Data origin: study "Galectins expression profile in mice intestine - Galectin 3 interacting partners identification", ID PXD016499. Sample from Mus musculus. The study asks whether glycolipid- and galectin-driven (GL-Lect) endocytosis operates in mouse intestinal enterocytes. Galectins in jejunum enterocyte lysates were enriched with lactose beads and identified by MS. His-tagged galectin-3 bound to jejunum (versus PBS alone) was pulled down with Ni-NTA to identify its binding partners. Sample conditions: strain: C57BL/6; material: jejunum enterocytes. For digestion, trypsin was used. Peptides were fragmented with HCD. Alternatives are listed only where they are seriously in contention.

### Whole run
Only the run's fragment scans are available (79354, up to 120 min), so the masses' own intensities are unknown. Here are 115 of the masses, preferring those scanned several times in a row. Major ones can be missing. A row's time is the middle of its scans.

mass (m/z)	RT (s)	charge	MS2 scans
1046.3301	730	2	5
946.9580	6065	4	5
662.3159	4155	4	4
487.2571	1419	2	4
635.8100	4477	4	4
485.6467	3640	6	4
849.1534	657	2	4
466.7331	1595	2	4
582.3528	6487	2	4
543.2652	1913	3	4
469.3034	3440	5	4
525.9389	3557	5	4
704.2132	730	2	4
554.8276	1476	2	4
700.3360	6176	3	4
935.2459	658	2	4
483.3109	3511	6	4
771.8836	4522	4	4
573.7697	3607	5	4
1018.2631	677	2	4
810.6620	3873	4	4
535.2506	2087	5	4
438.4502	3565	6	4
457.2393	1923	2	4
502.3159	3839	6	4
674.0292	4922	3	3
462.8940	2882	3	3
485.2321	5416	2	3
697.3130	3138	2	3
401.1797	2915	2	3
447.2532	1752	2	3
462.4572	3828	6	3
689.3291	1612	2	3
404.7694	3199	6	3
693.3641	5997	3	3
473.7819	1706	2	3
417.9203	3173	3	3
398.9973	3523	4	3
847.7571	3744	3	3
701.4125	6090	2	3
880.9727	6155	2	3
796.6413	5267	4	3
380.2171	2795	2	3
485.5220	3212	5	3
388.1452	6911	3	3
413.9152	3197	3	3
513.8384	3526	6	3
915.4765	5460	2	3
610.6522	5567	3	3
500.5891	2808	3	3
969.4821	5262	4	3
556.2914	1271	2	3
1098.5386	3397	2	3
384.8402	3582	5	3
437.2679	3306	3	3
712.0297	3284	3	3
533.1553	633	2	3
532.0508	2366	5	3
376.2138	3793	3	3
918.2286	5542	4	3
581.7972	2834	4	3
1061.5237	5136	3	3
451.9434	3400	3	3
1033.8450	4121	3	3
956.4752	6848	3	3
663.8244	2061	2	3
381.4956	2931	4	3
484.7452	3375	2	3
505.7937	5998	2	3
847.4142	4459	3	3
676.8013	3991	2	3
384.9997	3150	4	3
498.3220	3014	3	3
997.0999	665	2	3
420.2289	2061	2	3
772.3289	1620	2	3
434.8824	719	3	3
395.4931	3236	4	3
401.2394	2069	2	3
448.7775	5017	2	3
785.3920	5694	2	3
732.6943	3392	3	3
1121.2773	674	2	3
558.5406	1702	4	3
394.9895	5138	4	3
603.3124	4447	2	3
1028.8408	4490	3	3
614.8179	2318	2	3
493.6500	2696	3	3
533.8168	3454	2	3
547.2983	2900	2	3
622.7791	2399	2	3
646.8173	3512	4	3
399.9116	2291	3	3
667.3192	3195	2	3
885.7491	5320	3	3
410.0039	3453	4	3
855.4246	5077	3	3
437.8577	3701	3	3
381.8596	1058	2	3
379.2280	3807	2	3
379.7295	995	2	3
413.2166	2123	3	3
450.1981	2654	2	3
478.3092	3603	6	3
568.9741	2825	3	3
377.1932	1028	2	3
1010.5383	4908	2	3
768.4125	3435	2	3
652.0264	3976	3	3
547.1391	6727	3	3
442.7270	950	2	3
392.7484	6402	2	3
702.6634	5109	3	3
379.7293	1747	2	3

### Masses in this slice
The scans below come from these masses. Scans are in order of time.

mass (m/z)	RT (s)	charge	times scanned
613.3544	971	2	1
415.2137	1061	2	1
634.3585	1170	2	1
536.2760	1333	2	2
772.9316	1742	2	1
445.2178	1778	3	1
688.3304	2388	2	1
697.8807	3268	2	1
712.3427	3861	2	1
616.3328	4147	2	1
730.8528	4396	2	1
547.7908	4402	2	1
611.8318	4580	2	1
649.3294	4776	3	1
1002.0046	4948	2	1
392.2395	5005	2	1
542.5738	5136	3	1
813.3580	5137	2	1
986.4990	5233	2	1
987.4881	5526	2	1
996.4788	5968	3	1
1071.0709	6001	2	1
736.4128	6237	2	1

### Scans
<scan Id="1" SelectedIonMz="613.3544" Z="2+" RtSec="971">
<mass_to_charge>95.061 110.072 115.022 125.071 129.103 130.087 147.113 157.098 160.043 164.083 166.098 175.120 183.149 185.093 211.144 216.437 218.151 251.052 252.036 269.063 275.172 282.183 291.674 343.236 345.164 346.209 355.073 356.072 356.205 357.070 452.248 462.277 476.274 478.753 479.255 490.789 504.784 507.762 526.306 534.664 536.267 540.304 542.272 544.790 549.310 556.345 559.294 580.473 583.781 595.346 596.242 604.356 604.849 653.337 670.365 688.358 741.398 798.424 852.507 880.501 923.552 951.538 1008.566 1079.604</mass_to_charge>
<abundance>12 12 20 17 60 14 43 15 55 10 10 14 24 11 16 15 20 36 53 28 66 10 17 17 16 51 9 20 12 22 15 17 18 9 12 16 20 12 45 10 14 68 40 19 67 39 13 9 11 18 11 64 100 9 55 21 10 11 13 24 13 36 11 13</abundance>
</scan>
Ranked matches:
1. RAQGEKPLAGAK	99%
Matched peaks: y1-H2O+ (129.103), y1-NH3+ (130.087), y1+ (147.113), internal PL-CO (183.149), internal PL (211.144), y2+ (218.151), y3+ (275.172), internal PLA (282.183), y4+ (346.209), b3+ (356.205), b9++ (476.274), b10++ (504.784), y11-H2O++ (526.306), b11++ (540.304), b5+ (542.272), y6+ (556.345), parent-H2O++ (604.356), parent-NH3++ (604.849), b6-NH3+ (653.337), b6+ (670.365), a8+ (852.507), b8+ (880.501), b9+ (951.538), b10+ (1008.566), b11+ (1079.604)

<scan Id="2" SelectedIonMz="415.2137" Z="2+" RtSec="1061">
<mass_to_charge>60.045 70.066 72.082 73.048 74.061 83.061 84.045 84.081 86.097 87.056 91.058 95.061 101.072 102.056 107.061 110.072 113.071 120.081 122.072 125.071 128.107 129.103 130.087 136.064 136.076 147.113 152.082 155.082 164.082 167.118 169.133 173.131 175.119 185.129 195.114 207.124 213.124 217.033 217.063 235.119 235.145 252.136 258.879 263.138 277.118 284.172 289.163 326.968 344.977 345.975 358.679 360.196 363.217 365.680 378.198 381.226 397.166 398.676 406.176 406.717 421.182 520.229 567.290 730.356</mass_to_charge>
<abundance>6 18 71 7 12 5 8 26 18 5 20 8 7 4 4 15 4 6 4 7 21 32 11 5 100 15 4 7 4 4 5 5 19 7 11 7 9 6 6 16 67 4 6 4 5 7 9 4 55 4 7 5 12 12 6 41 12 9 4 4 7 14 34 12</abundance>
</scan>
Ranked matches:
1. VYGEPHK	95%
Matched peaks: imm P (70.066), imm V (72.082), imm E-H2O (84.045), imm K-NH3 (84.081), imm E (102.056), imm H (110.072), y1-H2O+ (129.103), y1-NH3+ (130.087), imm Y (136.076), y1+ (147.113), internal PH-CO (207.124), internal PH (235.119), a2+ (235.145), b2+ (263.138), y2+ (284.172), y3-H2O+ (363.217), y6++ (365.680), y3+ (381.226), internal GEPH (421.182), y5+ (567.290), y6+ (730.356)

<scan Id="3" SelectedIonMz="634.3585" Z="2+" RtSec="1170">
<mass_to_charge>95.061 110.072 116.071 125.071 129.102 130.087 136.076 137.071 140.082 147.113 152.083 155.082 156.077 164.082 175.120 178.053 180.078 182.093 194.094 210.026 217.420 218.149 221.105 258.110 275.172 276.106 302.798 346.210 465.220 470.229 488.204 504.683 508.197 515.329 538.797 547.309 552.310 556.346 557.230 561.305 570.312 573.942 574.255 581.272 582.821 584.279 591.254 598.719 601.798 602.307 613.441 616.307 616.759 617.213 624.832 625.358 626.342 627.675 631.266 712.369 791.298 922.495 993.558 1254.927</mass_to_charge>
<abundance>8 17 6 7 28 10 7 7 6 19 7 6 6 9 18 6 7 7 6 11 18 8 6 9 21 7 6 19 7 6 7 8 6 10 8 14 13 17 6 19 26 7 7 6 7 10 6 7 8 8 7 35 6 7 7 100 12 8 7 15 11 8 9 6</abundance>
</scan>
Relative to scan 1, this peptide measures about 42.01 Da heavier. Shared peaks include that scan's y1+, y2+, y3+, y4+ and y6+. Moved by the same mass, divided by the ion's charge: scan 1's b5+ to 584.279, b6+ to 712.369, b8+ to 922.495, b9+ to 993.558, b11++ to 561.305.
Ranked matches:
1. [Acetyl]-RAQGEKPLAGAK	80%
2. something else	20%
Matched peaks: y1-H2O+ (129.102), y1-NH3+ (130.087), y1+ (147.113), y2+ (218.149), y3+ (275.172), y4+ (346.210), b11-H2O++ (552.310), y6+ (556.346), b11++ (561.305), b5+ (584.279), parent-H2O++ (625.358), b6+ (712.369), b8+ (922.495), b9+ (993.558)

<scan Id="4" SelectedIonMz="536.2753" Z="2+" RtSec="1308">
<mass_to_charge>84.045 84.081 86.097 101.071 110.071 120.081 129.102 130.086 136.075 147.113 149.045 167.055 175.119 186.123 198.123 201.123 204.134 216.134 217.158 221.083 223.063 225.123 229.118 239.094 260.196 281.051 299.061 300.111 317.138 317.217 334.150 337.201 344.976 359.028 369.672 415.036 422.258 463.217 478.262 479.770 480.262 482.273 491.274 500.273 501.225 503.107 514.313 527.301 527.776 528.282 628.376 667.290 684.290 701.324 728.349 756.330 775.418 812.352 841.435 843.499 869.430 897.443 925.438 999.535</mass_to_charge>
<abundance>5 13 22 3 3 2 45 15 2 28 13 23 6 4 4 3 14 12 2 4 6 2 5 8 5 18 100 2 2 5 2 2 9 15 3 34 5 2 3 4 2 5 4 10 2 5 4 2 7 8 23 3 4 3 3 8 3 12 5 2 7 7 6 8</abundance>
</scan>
Ranked matches: unassigned

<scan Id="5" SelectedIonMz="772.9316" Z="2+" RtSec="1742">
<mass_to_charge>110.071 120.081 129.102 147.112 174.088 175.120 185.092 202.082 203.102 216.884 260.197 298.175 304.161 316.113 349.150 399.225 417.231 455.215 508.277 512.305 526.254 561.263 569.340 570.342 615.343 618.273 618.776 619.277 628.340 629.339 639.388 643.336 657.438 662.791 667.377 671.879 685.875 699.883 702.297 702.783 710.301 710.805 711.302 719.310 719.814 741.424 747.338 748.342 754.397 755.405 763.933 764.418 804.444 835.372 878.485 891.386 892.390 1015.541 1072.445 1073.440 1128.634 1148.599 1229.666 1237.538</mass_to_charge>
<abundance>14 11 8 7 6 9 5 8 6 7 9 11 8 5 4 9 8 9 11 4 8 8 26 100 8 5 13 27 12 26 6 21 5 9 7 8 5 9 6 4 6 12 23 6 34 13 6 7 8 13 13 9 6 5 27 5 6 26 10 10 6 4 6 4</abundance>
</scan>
Ranked matches:
1. TTLTLHHLSSGHLK	99%
Matched peaks: imm H (110.071), y1-H2O+ (129.102), y1+ (147.112), b2-H2O+ (185.092), b2+ (203.102), y2+ (260.197), b3-H2O+ (298.175), b4-H2O+ (399.225), b4+ (417.231), y9++ (508.277), b5-H2O+ (512.305), y11++ (615.343), y6+ (628.340), b12++ (643.336), b6+ (667.377), y12++ (671.879), b13++ (699.883), y7+ (741.424), parent-H2O++ (763.933), parent-NH3++ (764.418), b7+ (804.444), y8+ (878.485), y9+ (1015.541), y10+ (1128.634), b11+ (1148.599), y11+ (1229.666)

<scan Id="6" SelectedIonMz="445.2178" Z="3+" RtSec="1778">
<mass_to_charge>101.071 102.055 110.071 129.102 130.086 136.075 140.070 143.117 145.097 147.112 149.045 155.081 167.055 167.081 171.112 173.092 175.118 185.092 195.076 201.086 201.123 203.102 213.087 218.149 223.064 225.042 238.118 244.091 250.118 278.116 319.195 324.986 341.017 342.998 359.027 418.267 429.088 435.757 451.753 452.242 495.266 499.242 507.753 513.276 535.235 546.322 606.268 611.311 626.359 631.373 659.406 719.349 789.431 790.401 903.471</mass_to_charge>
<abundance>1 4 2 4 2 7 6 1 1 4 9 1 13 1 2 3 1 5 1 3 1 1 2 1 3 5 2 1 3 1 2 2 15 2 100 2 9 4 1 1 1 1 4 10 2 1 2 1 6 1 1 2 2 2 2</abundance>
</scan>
Ranked matches:
1. ETAENYLGHTAK	99%
Matched peaks: a1+ (102.055), imm H (110.071), y1-H2O+ (129.102), y1-NH3+ (130.086), imm Y (136.075), y1+ (147.112), y2-NH3+ (201.123), a2+ (203.102), b2-H2O+ (213.087), y2+ (218.149), y3+ (319.195), y8++ (452.242), y5-H2O+ (495.266), y9-H2O++ (507.753), y5+ (513.276), y6+ (626.359), y7+ (789.431), y8+ (903.471)

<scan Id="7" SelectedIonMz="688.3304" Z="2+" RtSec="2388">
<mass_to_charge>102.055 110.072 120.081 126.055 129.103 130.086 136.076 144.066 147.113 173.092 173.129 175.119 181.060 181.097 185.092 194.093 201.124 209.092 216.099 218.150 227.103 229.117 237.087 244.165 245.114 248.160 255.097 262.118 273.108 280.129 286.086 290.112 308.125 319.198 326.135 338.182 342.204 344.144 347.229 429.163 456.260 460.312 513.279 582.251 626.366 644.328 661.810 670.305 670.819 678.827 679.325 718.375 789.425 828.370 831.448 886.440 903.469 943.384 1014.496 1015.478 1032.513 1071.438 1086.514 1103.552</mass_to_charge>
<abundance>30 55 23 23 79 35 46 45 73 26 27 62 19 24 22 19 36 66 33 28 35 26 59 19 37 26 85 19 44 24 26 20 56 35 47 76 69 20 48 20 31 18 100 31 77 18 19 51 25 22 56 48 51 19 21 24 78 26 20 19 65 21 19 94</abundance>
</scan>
Compared with scan 6, the neutral mass is about 42.01 Da heavier. The peaks in common include that scan's y1+, y2+, y3+, y5+, y6+, y7+ and y8+.
Ranked matches:
1. [Acetyl]-ETAENYLGHTAK	90%
Matched peaks: imm E (102.055), imm H (110.072), y1-H2O+ (129.103), y1-NH3+ (130.086), imm Y (136.076), a1+ (144.066), y1+ (147.113), internal TA (173.092), y2-NH3+ (201.124), y2+ (218.150), a2+ (245.114), b2-H2O+ (255.097), b2+ (273.108), y3+ (319.198), b3-H2O+ (326.135), b3+ (344.144), y4+ (456.260), y5+ (513.279), y6+ (626.366), parent-H2O++ (679.325), y7+ (789.425), y8-NH3+ (886.440), y8+ (903.469), y9-H2O+ (1014.496), y9-NH3+ (1015.478), y9+ (1032.513), y10-NH3+ (1086.514), y10+ (1103.552)

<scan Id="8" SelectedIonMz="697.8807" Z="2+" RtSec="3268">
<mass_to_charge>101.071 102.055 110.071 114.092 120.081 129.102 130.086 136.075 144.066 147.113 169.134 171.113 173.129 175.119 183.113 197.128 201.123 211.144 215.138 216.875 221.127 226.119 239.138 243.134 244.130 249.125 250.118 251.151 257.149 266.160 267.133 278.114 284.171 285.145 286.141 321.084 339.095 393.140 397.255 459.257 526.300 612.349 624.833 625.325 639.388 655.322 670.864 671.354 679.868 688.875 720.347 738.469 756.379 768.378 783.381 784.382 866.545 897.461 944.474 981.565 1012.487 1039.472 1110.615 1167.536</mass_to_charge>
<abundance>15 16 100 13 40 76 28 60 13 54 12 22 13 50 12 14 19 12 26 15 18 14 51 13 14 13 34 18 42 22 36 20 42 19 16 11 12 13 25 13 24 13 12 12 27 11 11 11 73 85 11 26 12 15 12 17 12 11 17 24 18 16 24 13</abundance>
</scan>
Ranked matches:
1. [Acetyl]-ELEDKVIELHK	55%
2. something else	45%
Matched peaks: imm E (102.055), imm H (110.071), y1-H2O+ (129.102), y1-NH3+ (130.086), a1+ (144.066), y1+ (147.113), a2+ (257.149), y2-H2O+ (266.160), b2-H2O+ (267.133), y2+ (284.171), b2+ (285.145), y3+ (397.255), y4+ (526.300), y10++ (612.349), b10++ (624.833), y5+ (639.388), parent-H2O++ (688.875), b6+ (756.379), y7+ (866.545), y8+ (981.565), y9+ (1110.615)

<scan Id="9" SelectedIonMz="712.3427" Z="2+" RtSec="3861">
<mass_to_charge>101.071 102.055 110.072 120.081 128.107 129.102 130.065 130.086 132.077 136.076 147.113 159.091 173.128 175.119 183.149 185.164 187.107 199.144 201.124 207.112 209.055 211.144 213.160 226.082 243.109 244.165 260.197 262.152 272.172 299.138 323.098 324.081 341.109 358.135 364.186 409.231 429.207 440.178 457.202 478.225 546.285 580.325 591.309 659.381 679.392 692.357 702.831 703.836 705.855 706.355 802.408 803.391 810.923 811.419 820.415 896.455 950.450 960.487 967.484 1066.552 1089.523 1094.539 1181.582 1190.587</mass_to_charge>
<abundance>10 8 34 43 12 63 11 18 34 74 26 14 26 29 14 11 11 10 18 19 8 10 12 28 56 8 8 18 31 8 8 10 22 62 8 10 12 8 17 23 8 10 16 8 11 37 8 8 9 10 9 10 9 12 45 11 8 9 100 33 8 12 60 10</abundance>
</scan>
Ranked matches:
1. NQDVFQTLSESR	99%
Matched peaks: imm Q (101.071), imm E (102.055), imm F (120.081), internal LS-CO (173.128), y1+ (175.119), internal LS (201.124), b2-NH3+ (226.082), b2+ (243.109), y2+ (262.152), b3-NH3+ (341.109), b3+ (358.135), a4+ (429.207), b4-NH3+ (440.178), b4+ (457.202), y4+ (478.225), y5+ (591.309), y6+ (692.357), parent-NH3++ (703.836), y7-H2O+ (802.408), y7-NH3+ (803.391), y7+ (820.415), y8-NH3+ (950.450), y8+ (967.484), y9+ (1066.552), y10+ (1181.582)

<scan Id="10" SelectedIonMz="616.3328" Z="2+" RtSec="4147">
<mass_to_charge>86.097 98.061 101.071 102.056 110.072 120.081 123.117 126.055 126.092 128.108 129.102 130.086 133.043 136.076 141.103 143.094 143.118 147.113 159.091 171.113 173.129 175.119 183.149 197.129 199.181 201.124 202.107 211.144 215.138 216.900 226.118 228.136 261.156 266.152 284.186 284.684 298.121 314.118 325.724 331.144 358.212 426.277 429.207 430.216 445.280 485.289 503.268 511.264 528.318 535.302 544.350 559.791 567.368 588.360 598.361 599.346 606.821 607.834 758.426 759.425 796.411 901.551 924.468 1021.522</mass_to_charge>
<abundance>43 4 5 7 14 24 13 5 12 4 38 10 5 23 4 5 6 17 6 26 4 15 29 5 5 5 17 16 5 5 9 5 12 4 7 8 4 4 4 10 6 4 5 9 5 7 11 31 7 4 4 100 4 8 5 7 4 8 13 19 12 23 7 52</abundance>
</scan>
Ranked matches:
1. LPPQNFVNFR	99%
Matched peaks: imm L/I (86.097), imm Q (101.071), imm F (120.081), y1+ (175.119), a2+ (183.149), b2+ (211.144), internal PQ (226.118), y8++ (511.264), y4+ (535.302), y9++ (559.791), y6+ (796.411), y7+ (924.468), y8+ (1021.522)

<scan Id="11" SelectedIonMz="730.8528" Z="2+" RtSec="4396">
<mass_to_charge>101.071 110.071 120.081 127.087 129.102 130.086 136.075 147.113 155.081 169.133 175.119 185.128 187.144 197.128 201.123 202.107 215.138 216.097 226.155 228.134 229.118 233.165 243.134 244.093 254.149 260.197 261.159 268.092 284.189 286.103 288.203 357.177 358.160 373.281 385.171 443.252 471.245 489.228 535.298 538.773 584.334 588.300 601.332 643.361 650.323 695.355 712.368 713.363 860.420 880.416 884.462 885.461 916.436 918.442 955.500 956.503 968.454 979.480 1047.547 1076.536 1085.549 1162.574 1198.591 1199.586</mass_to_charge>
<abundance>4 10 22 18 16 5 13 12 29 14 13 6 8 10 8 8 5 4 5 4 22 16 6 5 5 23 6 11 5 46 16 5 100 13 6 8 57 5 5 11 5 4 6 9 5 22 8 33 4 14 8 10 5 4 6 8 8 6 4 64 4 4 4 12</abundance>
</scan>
Ranked matches:
1. [Acetyl]-ENVPVTEDNFVR	85%
2. something else	15%
Matched peaks: imm F (120.081), y1+ (175.119), b2-H2O+ (268.092), b2+ (286.103), a3+ (357.177), b3+ (385.171), y4+ (535.298), y9++ (538.773), y10++ (588.300), y5+ (650.323), y7+ (880.416), y8+ (979.480), y9+ (1076.536)

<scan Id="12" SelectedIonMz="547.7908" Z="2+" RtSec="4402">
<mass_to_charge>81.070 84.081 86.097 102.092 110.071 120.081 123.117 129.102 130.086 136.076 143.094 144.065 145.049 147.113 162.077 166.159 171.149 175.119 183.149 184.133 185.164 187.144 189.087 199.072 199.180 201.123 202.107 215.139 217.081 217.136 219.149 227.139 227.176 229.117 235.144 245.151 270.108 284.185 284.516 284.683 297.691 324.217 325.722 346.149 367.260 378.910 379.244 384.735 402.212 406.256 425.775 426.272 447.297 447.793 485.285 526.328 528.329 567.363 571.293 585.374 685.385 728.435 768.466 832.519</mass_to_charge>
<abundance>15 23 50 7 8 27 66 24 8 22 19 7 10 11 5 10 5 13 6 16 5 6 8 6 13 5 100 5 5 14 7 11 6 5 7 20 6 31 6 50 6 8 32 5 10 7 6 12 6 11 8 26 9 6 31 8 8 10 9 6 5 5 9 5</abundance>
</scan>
Ranked matches:
1. DTAEFAISIK	60%
2. something else	40%
Matched peaks: imm K-NH3 (84.081), imm L/I (86.097), imm F (120.081), y1-H2O+ (129.102), y1-NH3+ (130.086), y1+ (147.113), a2+ (189.087), b2-H2O+ (199.072), b2+ (217.081), b3-H2O+ (270.108)

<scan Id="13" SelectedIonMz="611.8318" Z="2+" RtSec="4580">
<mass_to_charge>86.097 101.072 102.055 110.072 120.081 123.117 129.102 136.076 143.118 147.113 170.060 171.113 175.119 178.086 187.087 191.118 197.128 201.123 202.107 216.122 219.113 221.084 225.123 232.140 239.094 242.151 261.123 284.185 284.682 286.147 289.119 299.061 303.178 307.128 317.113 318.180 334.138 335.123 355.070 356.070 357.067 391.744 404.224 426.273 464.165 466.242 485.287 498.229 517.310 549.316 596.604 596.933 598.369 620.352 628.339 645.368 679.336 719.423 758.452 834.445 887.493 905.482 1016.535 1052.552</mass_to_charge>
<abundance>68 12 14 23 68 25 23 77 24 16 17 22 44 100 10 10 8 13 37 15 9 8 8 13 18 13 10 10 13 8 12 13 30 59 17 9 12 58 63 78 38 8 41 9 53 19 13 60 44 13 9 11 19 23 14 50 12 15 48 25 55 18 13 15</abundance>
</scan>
Ranked matches:
1. AVFADVAFVQR	99%
Matched peaks: imm Q (101.072), imm F (120.081), a2+ (143.118), b2+ (171.113), y1+ (175.119), y2+ (303.178), b3+ (318.180), y4+ (549.316), y5+ (620.352), y6+ (719.423), y7+ (834.445), y8+ (905.482), y9+ (1052.552)

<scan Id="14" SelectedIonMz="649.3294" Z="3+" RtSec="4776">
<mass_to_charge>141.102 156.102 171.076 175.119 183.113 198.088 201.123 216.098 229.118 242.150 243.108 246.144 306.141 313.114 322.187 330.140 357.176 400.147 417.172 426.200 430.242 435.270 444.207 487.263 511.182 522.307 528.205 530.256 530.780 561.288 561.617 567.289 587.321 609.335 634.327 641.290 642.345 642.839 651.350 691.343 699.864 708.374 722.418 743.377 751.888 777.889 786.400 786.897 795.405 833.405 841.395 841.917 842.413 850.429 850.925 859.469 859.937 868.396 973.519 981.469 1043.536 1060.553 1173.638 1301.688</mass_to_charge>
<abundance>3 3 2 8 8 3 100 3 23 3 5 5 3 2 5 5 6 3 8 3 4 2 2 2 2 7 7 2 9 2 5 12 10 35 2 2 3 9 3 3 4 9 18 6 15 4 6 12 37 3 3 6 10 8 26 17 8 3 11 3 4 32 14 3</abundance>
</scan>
Ranked matches:
1. DLQSSNQLSNHISSLFR	99%
Matched peaks: y1+ (175.119), internal QS-H2O (198.088), a2+ (201.123), internal QS (216.098), b2+ (229.118), internal LQ (242.150), internal NQ (243.108), y2+ (322.187), internal SNQ (330.140), b3+ (357.176), internal QSSN (417.172), b4-H2O+ (426.200), y7++ (430.242), y3+ (435.270), b4+ (444.207), y8++ (487.263), y4+ (522.307), y9++ (530.780), y10++ (587.321), y5+ (609.335), y11-H2O++ (642.345), y11-NH3++ (642.839), y11++ (651.350), y12-NH3++ (699.864), y12++ (708.374), y6+ (722.418), y13-NH3++ (743.377), y13++ (751.888), y14-H2O++ (786.400), y14-NH3++ (786.897), y14++ (795.405), y15-H2O++ (850.429), y15-NH3++ (850.925), y8+ (973.519), y9+ (1060.553), y10+ (1173.638), y11+ (1301.688)

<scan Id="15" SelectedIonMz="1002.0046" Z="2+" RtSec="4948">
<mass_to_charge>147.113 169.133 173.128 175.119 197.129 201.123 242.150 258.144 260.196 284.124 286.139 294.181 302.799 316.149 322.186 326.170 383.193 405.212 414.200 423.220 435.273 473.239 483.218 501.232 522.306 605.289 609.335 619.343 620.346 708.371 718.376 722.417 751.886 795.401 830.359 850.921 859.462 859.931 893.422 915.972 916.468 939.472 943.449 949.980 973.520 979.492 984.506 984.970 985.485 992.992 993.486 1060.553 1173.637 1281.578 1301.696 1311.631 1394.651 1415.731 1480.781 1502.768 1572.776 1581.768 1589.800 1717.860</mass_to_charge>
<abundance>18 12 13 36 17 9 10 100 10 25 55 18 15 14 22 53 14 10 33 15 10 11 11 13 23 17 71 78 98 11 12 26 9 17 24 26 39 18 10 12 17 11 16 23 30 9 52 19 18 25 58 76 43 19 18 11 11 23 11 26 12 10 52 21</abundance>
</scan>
Against scan 14, this peptide measures about 57.03 Da heavier. Recurring here: scan 14's y6+, y8+, y9+, y10+, y11+, y12++, y13++ and y14++. Moved by the same mass: scan 14's b2+ to 286.139, b3+ to 414.200, b4+ to 501.232.
Ranked matches:
1. [Carbamidomethyl]-DLQSSNQLSNHISSLFR	65%
2. D[Carbamidomethyl]LQSSNQLSNHISSLFR	20%
Matched peaks (best match): internal LS-CO (173.128), y1+ (175.119), internal LS (201.123), internal LQ (242.150), a2+ (258.144), b2+ (286.139), y2+ (322.186), b3+ (414.200), y3+ (435.273), b4-H2O+ (483.218), b4+ (501.232), y4+ (522.306), y5+ (609.335), y12++ (708.371), y6+ (722.417), y13++ (751.886), y14++ (795.401), b7+ (830.359), y15-NH3++ (850.921), y16++ (915.972), y16++ M+1 (916.468), b8+ (943.449), y8+ (973.520), parent-H2O++ (992.992), parent-NH3++ (993.486), y9+ (1060.553), y10+ (1173.637), b11+ (1281.578), y11+ (1301.696), b12+ (1394.651), y12+ (1415.731), y13+ (1502.768), y14-NH3+ (1572.776), y14+ (1589.800), y15+ (1717.860)

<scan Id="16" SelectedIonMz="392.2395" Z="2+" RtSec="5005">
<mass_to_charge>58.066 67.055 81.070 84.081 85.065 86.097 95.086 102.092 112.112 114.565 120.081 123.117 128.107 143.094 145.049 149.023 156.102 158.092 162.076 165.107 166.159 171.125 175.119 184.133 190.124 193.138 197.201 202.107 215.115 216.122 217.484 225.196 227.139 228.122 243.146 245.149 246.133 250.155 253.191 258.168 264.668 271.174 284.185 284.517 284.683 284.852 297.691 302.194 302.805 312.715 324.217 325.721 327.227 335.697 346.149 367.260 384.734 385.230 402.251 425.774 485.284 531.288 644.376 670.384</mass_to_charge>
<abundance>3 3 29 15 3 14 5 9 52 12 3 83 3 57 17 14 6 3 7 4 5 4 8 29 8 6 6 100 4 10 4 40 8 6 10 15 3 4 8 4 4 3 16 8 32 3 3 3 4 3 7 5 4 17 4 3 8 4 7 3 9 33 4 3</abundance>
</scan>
Ranked matches: none found

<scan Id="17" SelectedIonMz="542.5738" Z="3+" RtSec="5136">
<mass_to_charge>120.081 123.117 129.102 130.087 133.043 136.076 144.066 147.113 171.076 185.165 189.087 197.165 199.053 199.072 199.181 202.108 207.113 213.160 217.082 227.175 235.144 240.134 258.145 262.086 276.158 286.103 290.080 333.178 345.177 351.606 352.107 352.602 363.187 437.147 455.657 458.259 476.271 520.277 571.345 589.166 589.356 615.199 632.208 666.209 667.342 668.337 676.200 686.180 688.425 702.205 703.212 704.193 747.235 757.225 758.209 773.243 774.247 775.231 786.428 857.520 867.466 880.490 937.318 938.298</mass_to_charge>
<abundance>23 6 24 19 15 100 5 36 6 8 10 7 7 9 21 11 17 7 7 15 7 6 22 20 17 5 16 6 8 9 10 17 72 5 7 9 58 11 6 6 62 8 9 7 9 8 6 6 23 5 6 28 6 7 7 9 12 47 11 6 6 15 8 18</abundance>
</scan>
Ranked matches:
1. C[Carbamidomethyl]EFQDAYVLLSEK + an aluminium ion in place of three protons (+23.958 Da) (site open)	90%
Matched peaks: imm F (120.081), y1-H2O+ (129.102), y1-NH3+ (130.087), a1+ (133.043), imm Y (136.076), y1+ (147.113), internal VL-CO (185.165), internal SE-CO (189.087), internal SE-H2O (199.072), internal LL-CO (199.181), internal VL (213.160), internal SE (217.082), internal LL (227.175), y2-H2O+ (258.145), a2+ (262.086), y2+ (276.158), b2+ (290.080), y3-H2O+ (345.177), y3+ (363.187), b3+ (437.147), y4-H2O+ (458.259), y4+ (476.271), y5-H2O+ (571.345), y5+ (589.356), a5+ (676.200), b5-H2O+ (686.180), y6+ (688.425), b5+ (704.193), a6+ (747.235), b6-H2O+ (757.225), b6-NH3+ (758.209), b6+ (775.231), b7+ (938.298)

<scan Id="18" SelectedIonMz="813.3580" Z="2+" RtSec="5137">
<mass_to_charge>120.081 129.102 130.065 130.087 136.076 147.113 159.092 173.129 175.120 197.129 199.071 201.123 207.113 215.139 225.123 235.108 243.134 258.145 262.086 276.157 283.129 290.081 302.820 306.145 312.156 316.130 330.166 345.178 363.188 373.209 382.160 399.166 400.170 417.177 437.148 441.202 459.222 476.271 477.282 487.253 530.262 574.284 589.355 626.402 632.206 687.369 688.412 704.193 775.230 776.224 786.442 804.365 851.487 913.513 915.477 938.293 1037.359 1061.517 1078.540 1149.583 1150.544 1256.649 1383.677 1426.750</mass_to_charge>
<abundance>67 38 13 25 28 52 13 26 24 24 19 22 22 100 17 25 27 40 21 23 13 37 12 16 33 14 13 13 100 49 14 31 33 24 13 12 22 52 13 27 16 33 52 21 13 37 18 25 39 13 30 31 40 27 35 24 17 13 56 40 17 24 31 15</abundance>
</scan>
Same neutral mass as scan 17, in a different charge state and at about the same time. The peaks in common include scan 17's b5+, b6+, b7+, y1+, y2+, y3+, y4+ and y5+.
Ranked matches:
1. C[Carbamidomethyl]EFQDAYVLLSEK with an aluminium ion in place of three protons (+23.958 Da); the site is not settled	90%
Matched peaks: imm F (120.081), y1-H2O+ (129.102), y1-NH3+ (130.087), imm Y (136.076), y1+ (147.113), y2-H2O+ (258.145), a2+ (262.086), y2+ (276.157), b2+ (290.081), internal LSE-H2O (312.156), internal LSE (330.166), y3-H2O+ (345.178), y3+ (363.188), b3+ (437.148), y4+ (476.271), y5+ (589.355), b5+ (704.193), b6+ (775.230), y7+ (851.487), b7+ (938.293), b8+ (1037.359), y9+ (1061.517)

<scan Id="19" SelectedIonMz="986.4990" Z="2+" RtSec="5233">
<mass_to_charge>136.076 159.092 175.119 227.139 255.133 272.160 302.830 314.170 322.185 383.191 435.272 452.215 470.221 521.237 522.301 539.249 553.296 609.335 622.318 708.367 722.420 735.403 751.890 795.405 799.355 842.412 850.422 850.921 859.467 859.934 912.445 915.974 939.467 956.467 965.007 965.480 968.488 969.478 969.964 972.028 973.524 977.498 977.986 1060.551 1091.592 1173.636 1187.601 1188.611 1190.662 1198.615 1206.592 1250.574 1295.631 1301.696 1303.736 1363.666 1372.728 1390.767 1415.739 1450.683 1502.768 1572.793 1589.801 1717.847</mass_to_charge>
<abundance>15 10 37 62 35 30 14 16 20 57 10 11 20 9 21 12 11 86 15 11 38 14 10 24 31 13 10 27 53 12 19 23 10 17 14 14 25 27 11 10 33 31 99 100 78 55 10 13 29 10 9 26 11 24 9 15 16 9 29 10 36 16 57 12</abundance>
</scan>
Relative to scan 14, this peptide measures about 26.02 Da heavier. Shared peaks include scan 14's y6+, y8+, y9+, y10+, y11+, y12++, y13++ and y14++. Moved by the same mass: that scan's b2+ to 255.133, b3+ to 383.191, b4+ to 470.221.
Ranked matches:
1. [Delta:H(2)C(2)]-DLQSSNQLSNHISSLFR	90%
Matched peaks: y1+ (175.119), a2+ (227.139), b2+ (255.133), y2+ (322.185), b3+ (383.191), y3+ (435.272), b4-H2O+ (452.215), b4+ (470.221), y4+ (522.301), b5-H2O+ (539.249), y5+ (609.335), y12++ (708.367), y6+ (722.420), y13++ (751.890), y14++ (795.405), b7+ (799.355), y15-H2O++ (850.422), y15-NH3++ (850.921), y7+ (859.467), b8+ (912.445), y16++ (915.974), y8+ (973.524), parent-H2O++ (977.498), parent-NH3++ (977.986), y9+ (1060.551), y10+ (1173.636), b11+ (1250.574), y11+ (1301.696), b12+ (1363.666), y12+ (1415.739), b13+ (1450.683), y13+ (1502.768), y14-NH3+ (1572.793), y14+ (1589.801), y15+ (1717.847)

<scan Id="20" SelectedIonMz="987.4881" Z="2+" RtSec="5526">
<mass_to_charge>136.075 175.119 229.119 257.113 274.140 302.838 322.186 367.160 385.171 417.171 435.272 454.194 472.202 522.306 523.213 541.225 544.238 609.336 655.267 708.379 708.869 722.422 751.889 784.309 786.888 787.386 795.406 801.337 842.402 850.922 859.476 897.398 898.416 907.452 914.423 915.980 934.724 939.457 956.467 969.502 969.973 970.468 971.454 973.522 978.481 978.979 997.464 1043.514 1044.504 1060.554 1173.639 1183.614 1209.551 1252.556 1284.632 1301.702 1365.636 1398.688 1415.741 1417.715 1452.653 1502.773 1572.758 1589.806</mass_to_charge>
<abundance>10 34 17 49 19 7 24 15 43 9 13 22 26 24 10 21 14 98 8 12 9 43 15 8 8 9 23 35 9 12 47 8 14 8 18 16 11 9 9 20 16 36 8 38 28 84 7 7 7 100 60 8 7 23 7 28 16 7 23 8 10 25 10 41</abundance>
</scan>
Relative to scan 14, the neutral mass is about 28.00 Da heavier. Shared peaks include that scan's y6+, y8+, y9+, y10+, y11+, y12++, y13++ and y14++. Moved by the same mass: that scan's b2+ to 257.113, b3+ to 385.171, b4+ to 472.202.
Ranked matches:
1. [Formyl]-DLQSSNQLSNHISSLFR	80%
2. something else	20%
Matched peaks: y1+ (175.119), a2+ (229.119), b2+ (257.113), y2+ (322.186), b3-H2O+ (367.160), b3+ (385.171), internal QSSN (417.171), y3+ (435.272), b4-H2O+ (454.194), b4+ (472.202), y4+ (522.306), b5-H2O+ (541.225), y5+ (609.336), b6-H2O+ (655.267), y12++ (708.379), y6+ (722.422), y13++ (751.889), b7-NH3+ (784.309), y14-NH3++ (786.888), y14-NH3++ M+1 (787.386), y14++ (795.406), b7+ (801.337), y15-NH3++ (850.922), y7+ (859.476), b8-NH3+ (897.398), b8+ (914.423), y16++ (915.980), y8+ (973.522), parent-H2O++ (978.481), parent-NH3++ (978.979), y9+ (1060.554), y10+ (1173.639), b11+ (1252.556), y11+ (1301.702), b12+ (1365.636), y12+ (1415.741), y13+ (1502.773), y14+ (1589.806)

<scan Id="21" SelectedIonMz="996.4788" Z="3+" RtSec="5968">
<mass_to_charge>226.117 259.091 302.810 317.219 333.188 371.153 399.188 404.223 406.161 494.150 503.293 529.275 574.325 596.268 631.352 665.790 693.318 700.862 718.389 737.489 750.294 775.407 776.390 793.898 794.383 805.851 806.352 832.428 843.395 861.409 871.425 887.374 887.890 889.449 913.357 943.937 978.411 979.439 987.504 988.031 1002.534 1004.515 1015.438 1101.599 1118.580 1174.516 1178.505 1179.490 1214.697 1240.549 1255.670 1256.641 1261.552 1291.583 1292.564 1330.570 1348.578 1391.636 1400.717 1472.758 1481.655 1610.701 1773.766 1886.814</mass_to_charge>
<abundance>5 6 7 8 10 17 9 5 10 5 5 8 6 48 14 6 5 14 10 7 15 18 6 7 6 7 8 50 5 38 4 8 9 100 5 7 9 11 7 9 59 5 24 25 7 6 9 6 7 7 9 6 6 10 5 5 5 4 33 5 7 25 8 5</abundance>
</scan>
Ranked matches:
1. SPGEPQPPAPDTSSFDYLVIGGGSGGLASAR	90%
Matched peaks: internal PQ (226.117), y3+ (333.188), b4+ (371.153), y4+ (404.223), y6+ (574.325), b6+ (596.268), y7+ (631.352), b7+ (693.318), y8+ (718.389), y9+ (775.407), y10+ (832.428), b9-H2O+ (843.395), b9+ (861.409), y11-H2O+ (871.425), y11+ (889.449), y12+ (1002.534), y13+ (1101.599), y14+ (1214.697), b13+ (1261.552), b14-H2O+ (1330.570), b16+ (1610.701), b17+ (1773.766), b18+ (1886.814)

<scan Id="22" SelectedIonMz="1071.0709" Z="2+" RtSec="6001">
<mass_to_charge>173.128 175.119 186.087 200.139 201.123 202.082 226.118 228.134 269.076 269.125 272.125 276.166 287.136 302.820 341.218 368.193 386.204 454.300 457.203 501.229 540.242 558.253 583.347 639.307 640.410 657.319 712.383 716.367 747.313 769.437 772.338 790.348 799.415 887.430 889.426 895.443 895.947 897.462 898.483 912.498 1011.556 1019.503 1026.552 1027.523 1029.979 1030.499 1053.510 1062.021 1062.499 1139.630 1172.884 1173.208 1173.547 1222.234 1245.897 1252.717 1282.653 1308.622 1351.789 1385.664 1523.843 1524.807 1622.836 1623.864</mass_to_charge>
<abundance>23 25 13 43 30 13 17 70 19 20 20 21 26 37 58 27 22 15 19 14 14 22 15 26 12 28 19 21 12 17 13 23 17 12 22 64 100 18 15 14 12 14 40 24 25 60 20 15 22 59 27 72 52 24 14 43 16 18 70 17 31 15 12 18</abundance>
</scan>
Ranked matches:
1. NIILEEGKEILVGDVGQTVD	99%
Matched peaks: a2+ (200.139), b2+ (228.134), internal GQT-H2O (269.125), internal VGD (272.125), internal GQT (287.136), b3+ (341.218), internal VGQT (386.204), b4+ (454.300), y5-H2O+ (501.229), b5+ (583.347), b6+ (712.383), y8-H2O+ (772.338), y8+ (790.348), y9+ (889.426), b9+ (1026.552), b10+ (1139.630), b11+ (1252.717), b12+ (1351.789), b14+ (1523.843)

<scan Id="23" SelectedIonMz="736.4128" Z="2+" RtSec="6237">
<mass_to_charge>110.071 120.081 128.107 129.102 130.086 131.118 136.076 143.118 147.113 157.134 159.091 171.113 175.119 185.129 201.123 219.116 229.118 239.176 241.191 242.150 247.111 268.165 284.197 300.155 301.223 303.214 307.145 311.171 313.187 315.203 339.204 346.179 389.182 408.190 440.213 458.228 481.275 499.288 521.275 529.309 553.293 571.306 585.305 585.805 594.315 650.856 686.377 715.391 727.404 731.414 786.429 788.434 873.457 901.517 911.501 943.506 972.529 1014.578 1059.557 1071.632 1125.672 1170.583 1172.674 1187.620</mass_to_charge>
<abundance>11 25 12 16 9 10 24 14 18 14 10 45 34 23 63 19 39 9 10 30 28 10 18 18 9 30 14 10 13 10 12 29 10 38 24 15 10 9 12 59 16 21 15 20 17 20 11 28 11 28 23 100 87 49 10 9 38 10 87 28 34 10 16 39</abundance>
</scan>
Ranked matches:
1. DIATGLIGPLITC[Carbamidomethyl]K	99%
Matched peaks: y1-H2O+ (129.102), y1-NH3+ (130.086), y1+ (147.113), a2+ (201.123), b2+ (229.118), internal IGP (268.165), internal GLI (284.197), b3+ (300.155), y2+ (307.145), y3+ (408.190), b5-H2O+ (440.213), b5+ (458.228), y9-NH3++ (499.288), y4+ (521.275), b6-H2O+ (553.293), b6+ (571.306), internal PLITC[Carbamidomethyl] (585.305), parent-H2O++ (727.404), y6+ (731.414), y7+ (788.434), y8+ (901.517), y10+ (1071.632), y11+ (1172.674)

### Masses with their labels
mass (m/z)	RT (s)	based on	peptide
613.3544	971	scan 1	RAQGEKPLAGAK
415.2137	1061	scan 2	VYGEPHK
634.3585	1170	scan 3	[Acetyl]-RAQGEKPLAGAK (uncertain)
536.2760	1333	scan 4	unassigned
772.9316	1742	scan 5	TTLTLHHLSSGHLK
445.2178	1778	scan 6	ETAENYLGHTAK
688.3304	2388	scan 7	[Acetyl]-ETAENYLGHTAK
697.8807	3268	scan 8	[Acetyl]-ELEDKVIELHK (uncertain)
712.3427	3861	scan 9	NQDVFQTLSESR
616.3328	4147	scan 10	LPPQNFVNFR
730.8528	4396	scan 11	[Acetyl]-ENVPVTEDNFVR
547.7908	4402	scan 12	DTAEFAISIK (uncertain)
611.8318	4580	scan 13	AVFADVAFVQR
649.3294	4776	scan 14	DLQSSNQLSNHISSLFR
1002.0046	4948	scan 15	[Carbamidomethyl]-DLQSSNQLSNHISSLFR (site uncertain)
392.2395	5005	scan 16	unassigned
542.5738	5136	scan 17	C[Carbamidomethyl]EFQDAYVLLSEK and an aluminium ion in place of three protons (+23.958 Da), position not fixed by the fragments
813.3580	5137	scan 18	C[Carbamidomethyl]EFQDAYVLLSEK + an aluminium ion in place of three protons (+23.958 Da) (site open)
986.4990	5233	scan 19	[Delta:H(2)C(2)]-DLQSSNQLSNHISSLFR
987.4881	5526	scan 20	[Formyl]-DLQSSNQLSNHISSLFR (uncertain)
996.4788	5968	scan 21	SPGEPQPPAPDTSSFDYLVIGGGSGGLASAR
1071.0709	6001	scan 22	NIILEEGKEILVGDVGQTVD
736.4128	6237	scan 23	DIATGLIGPLITC[Carbamidomethyl]K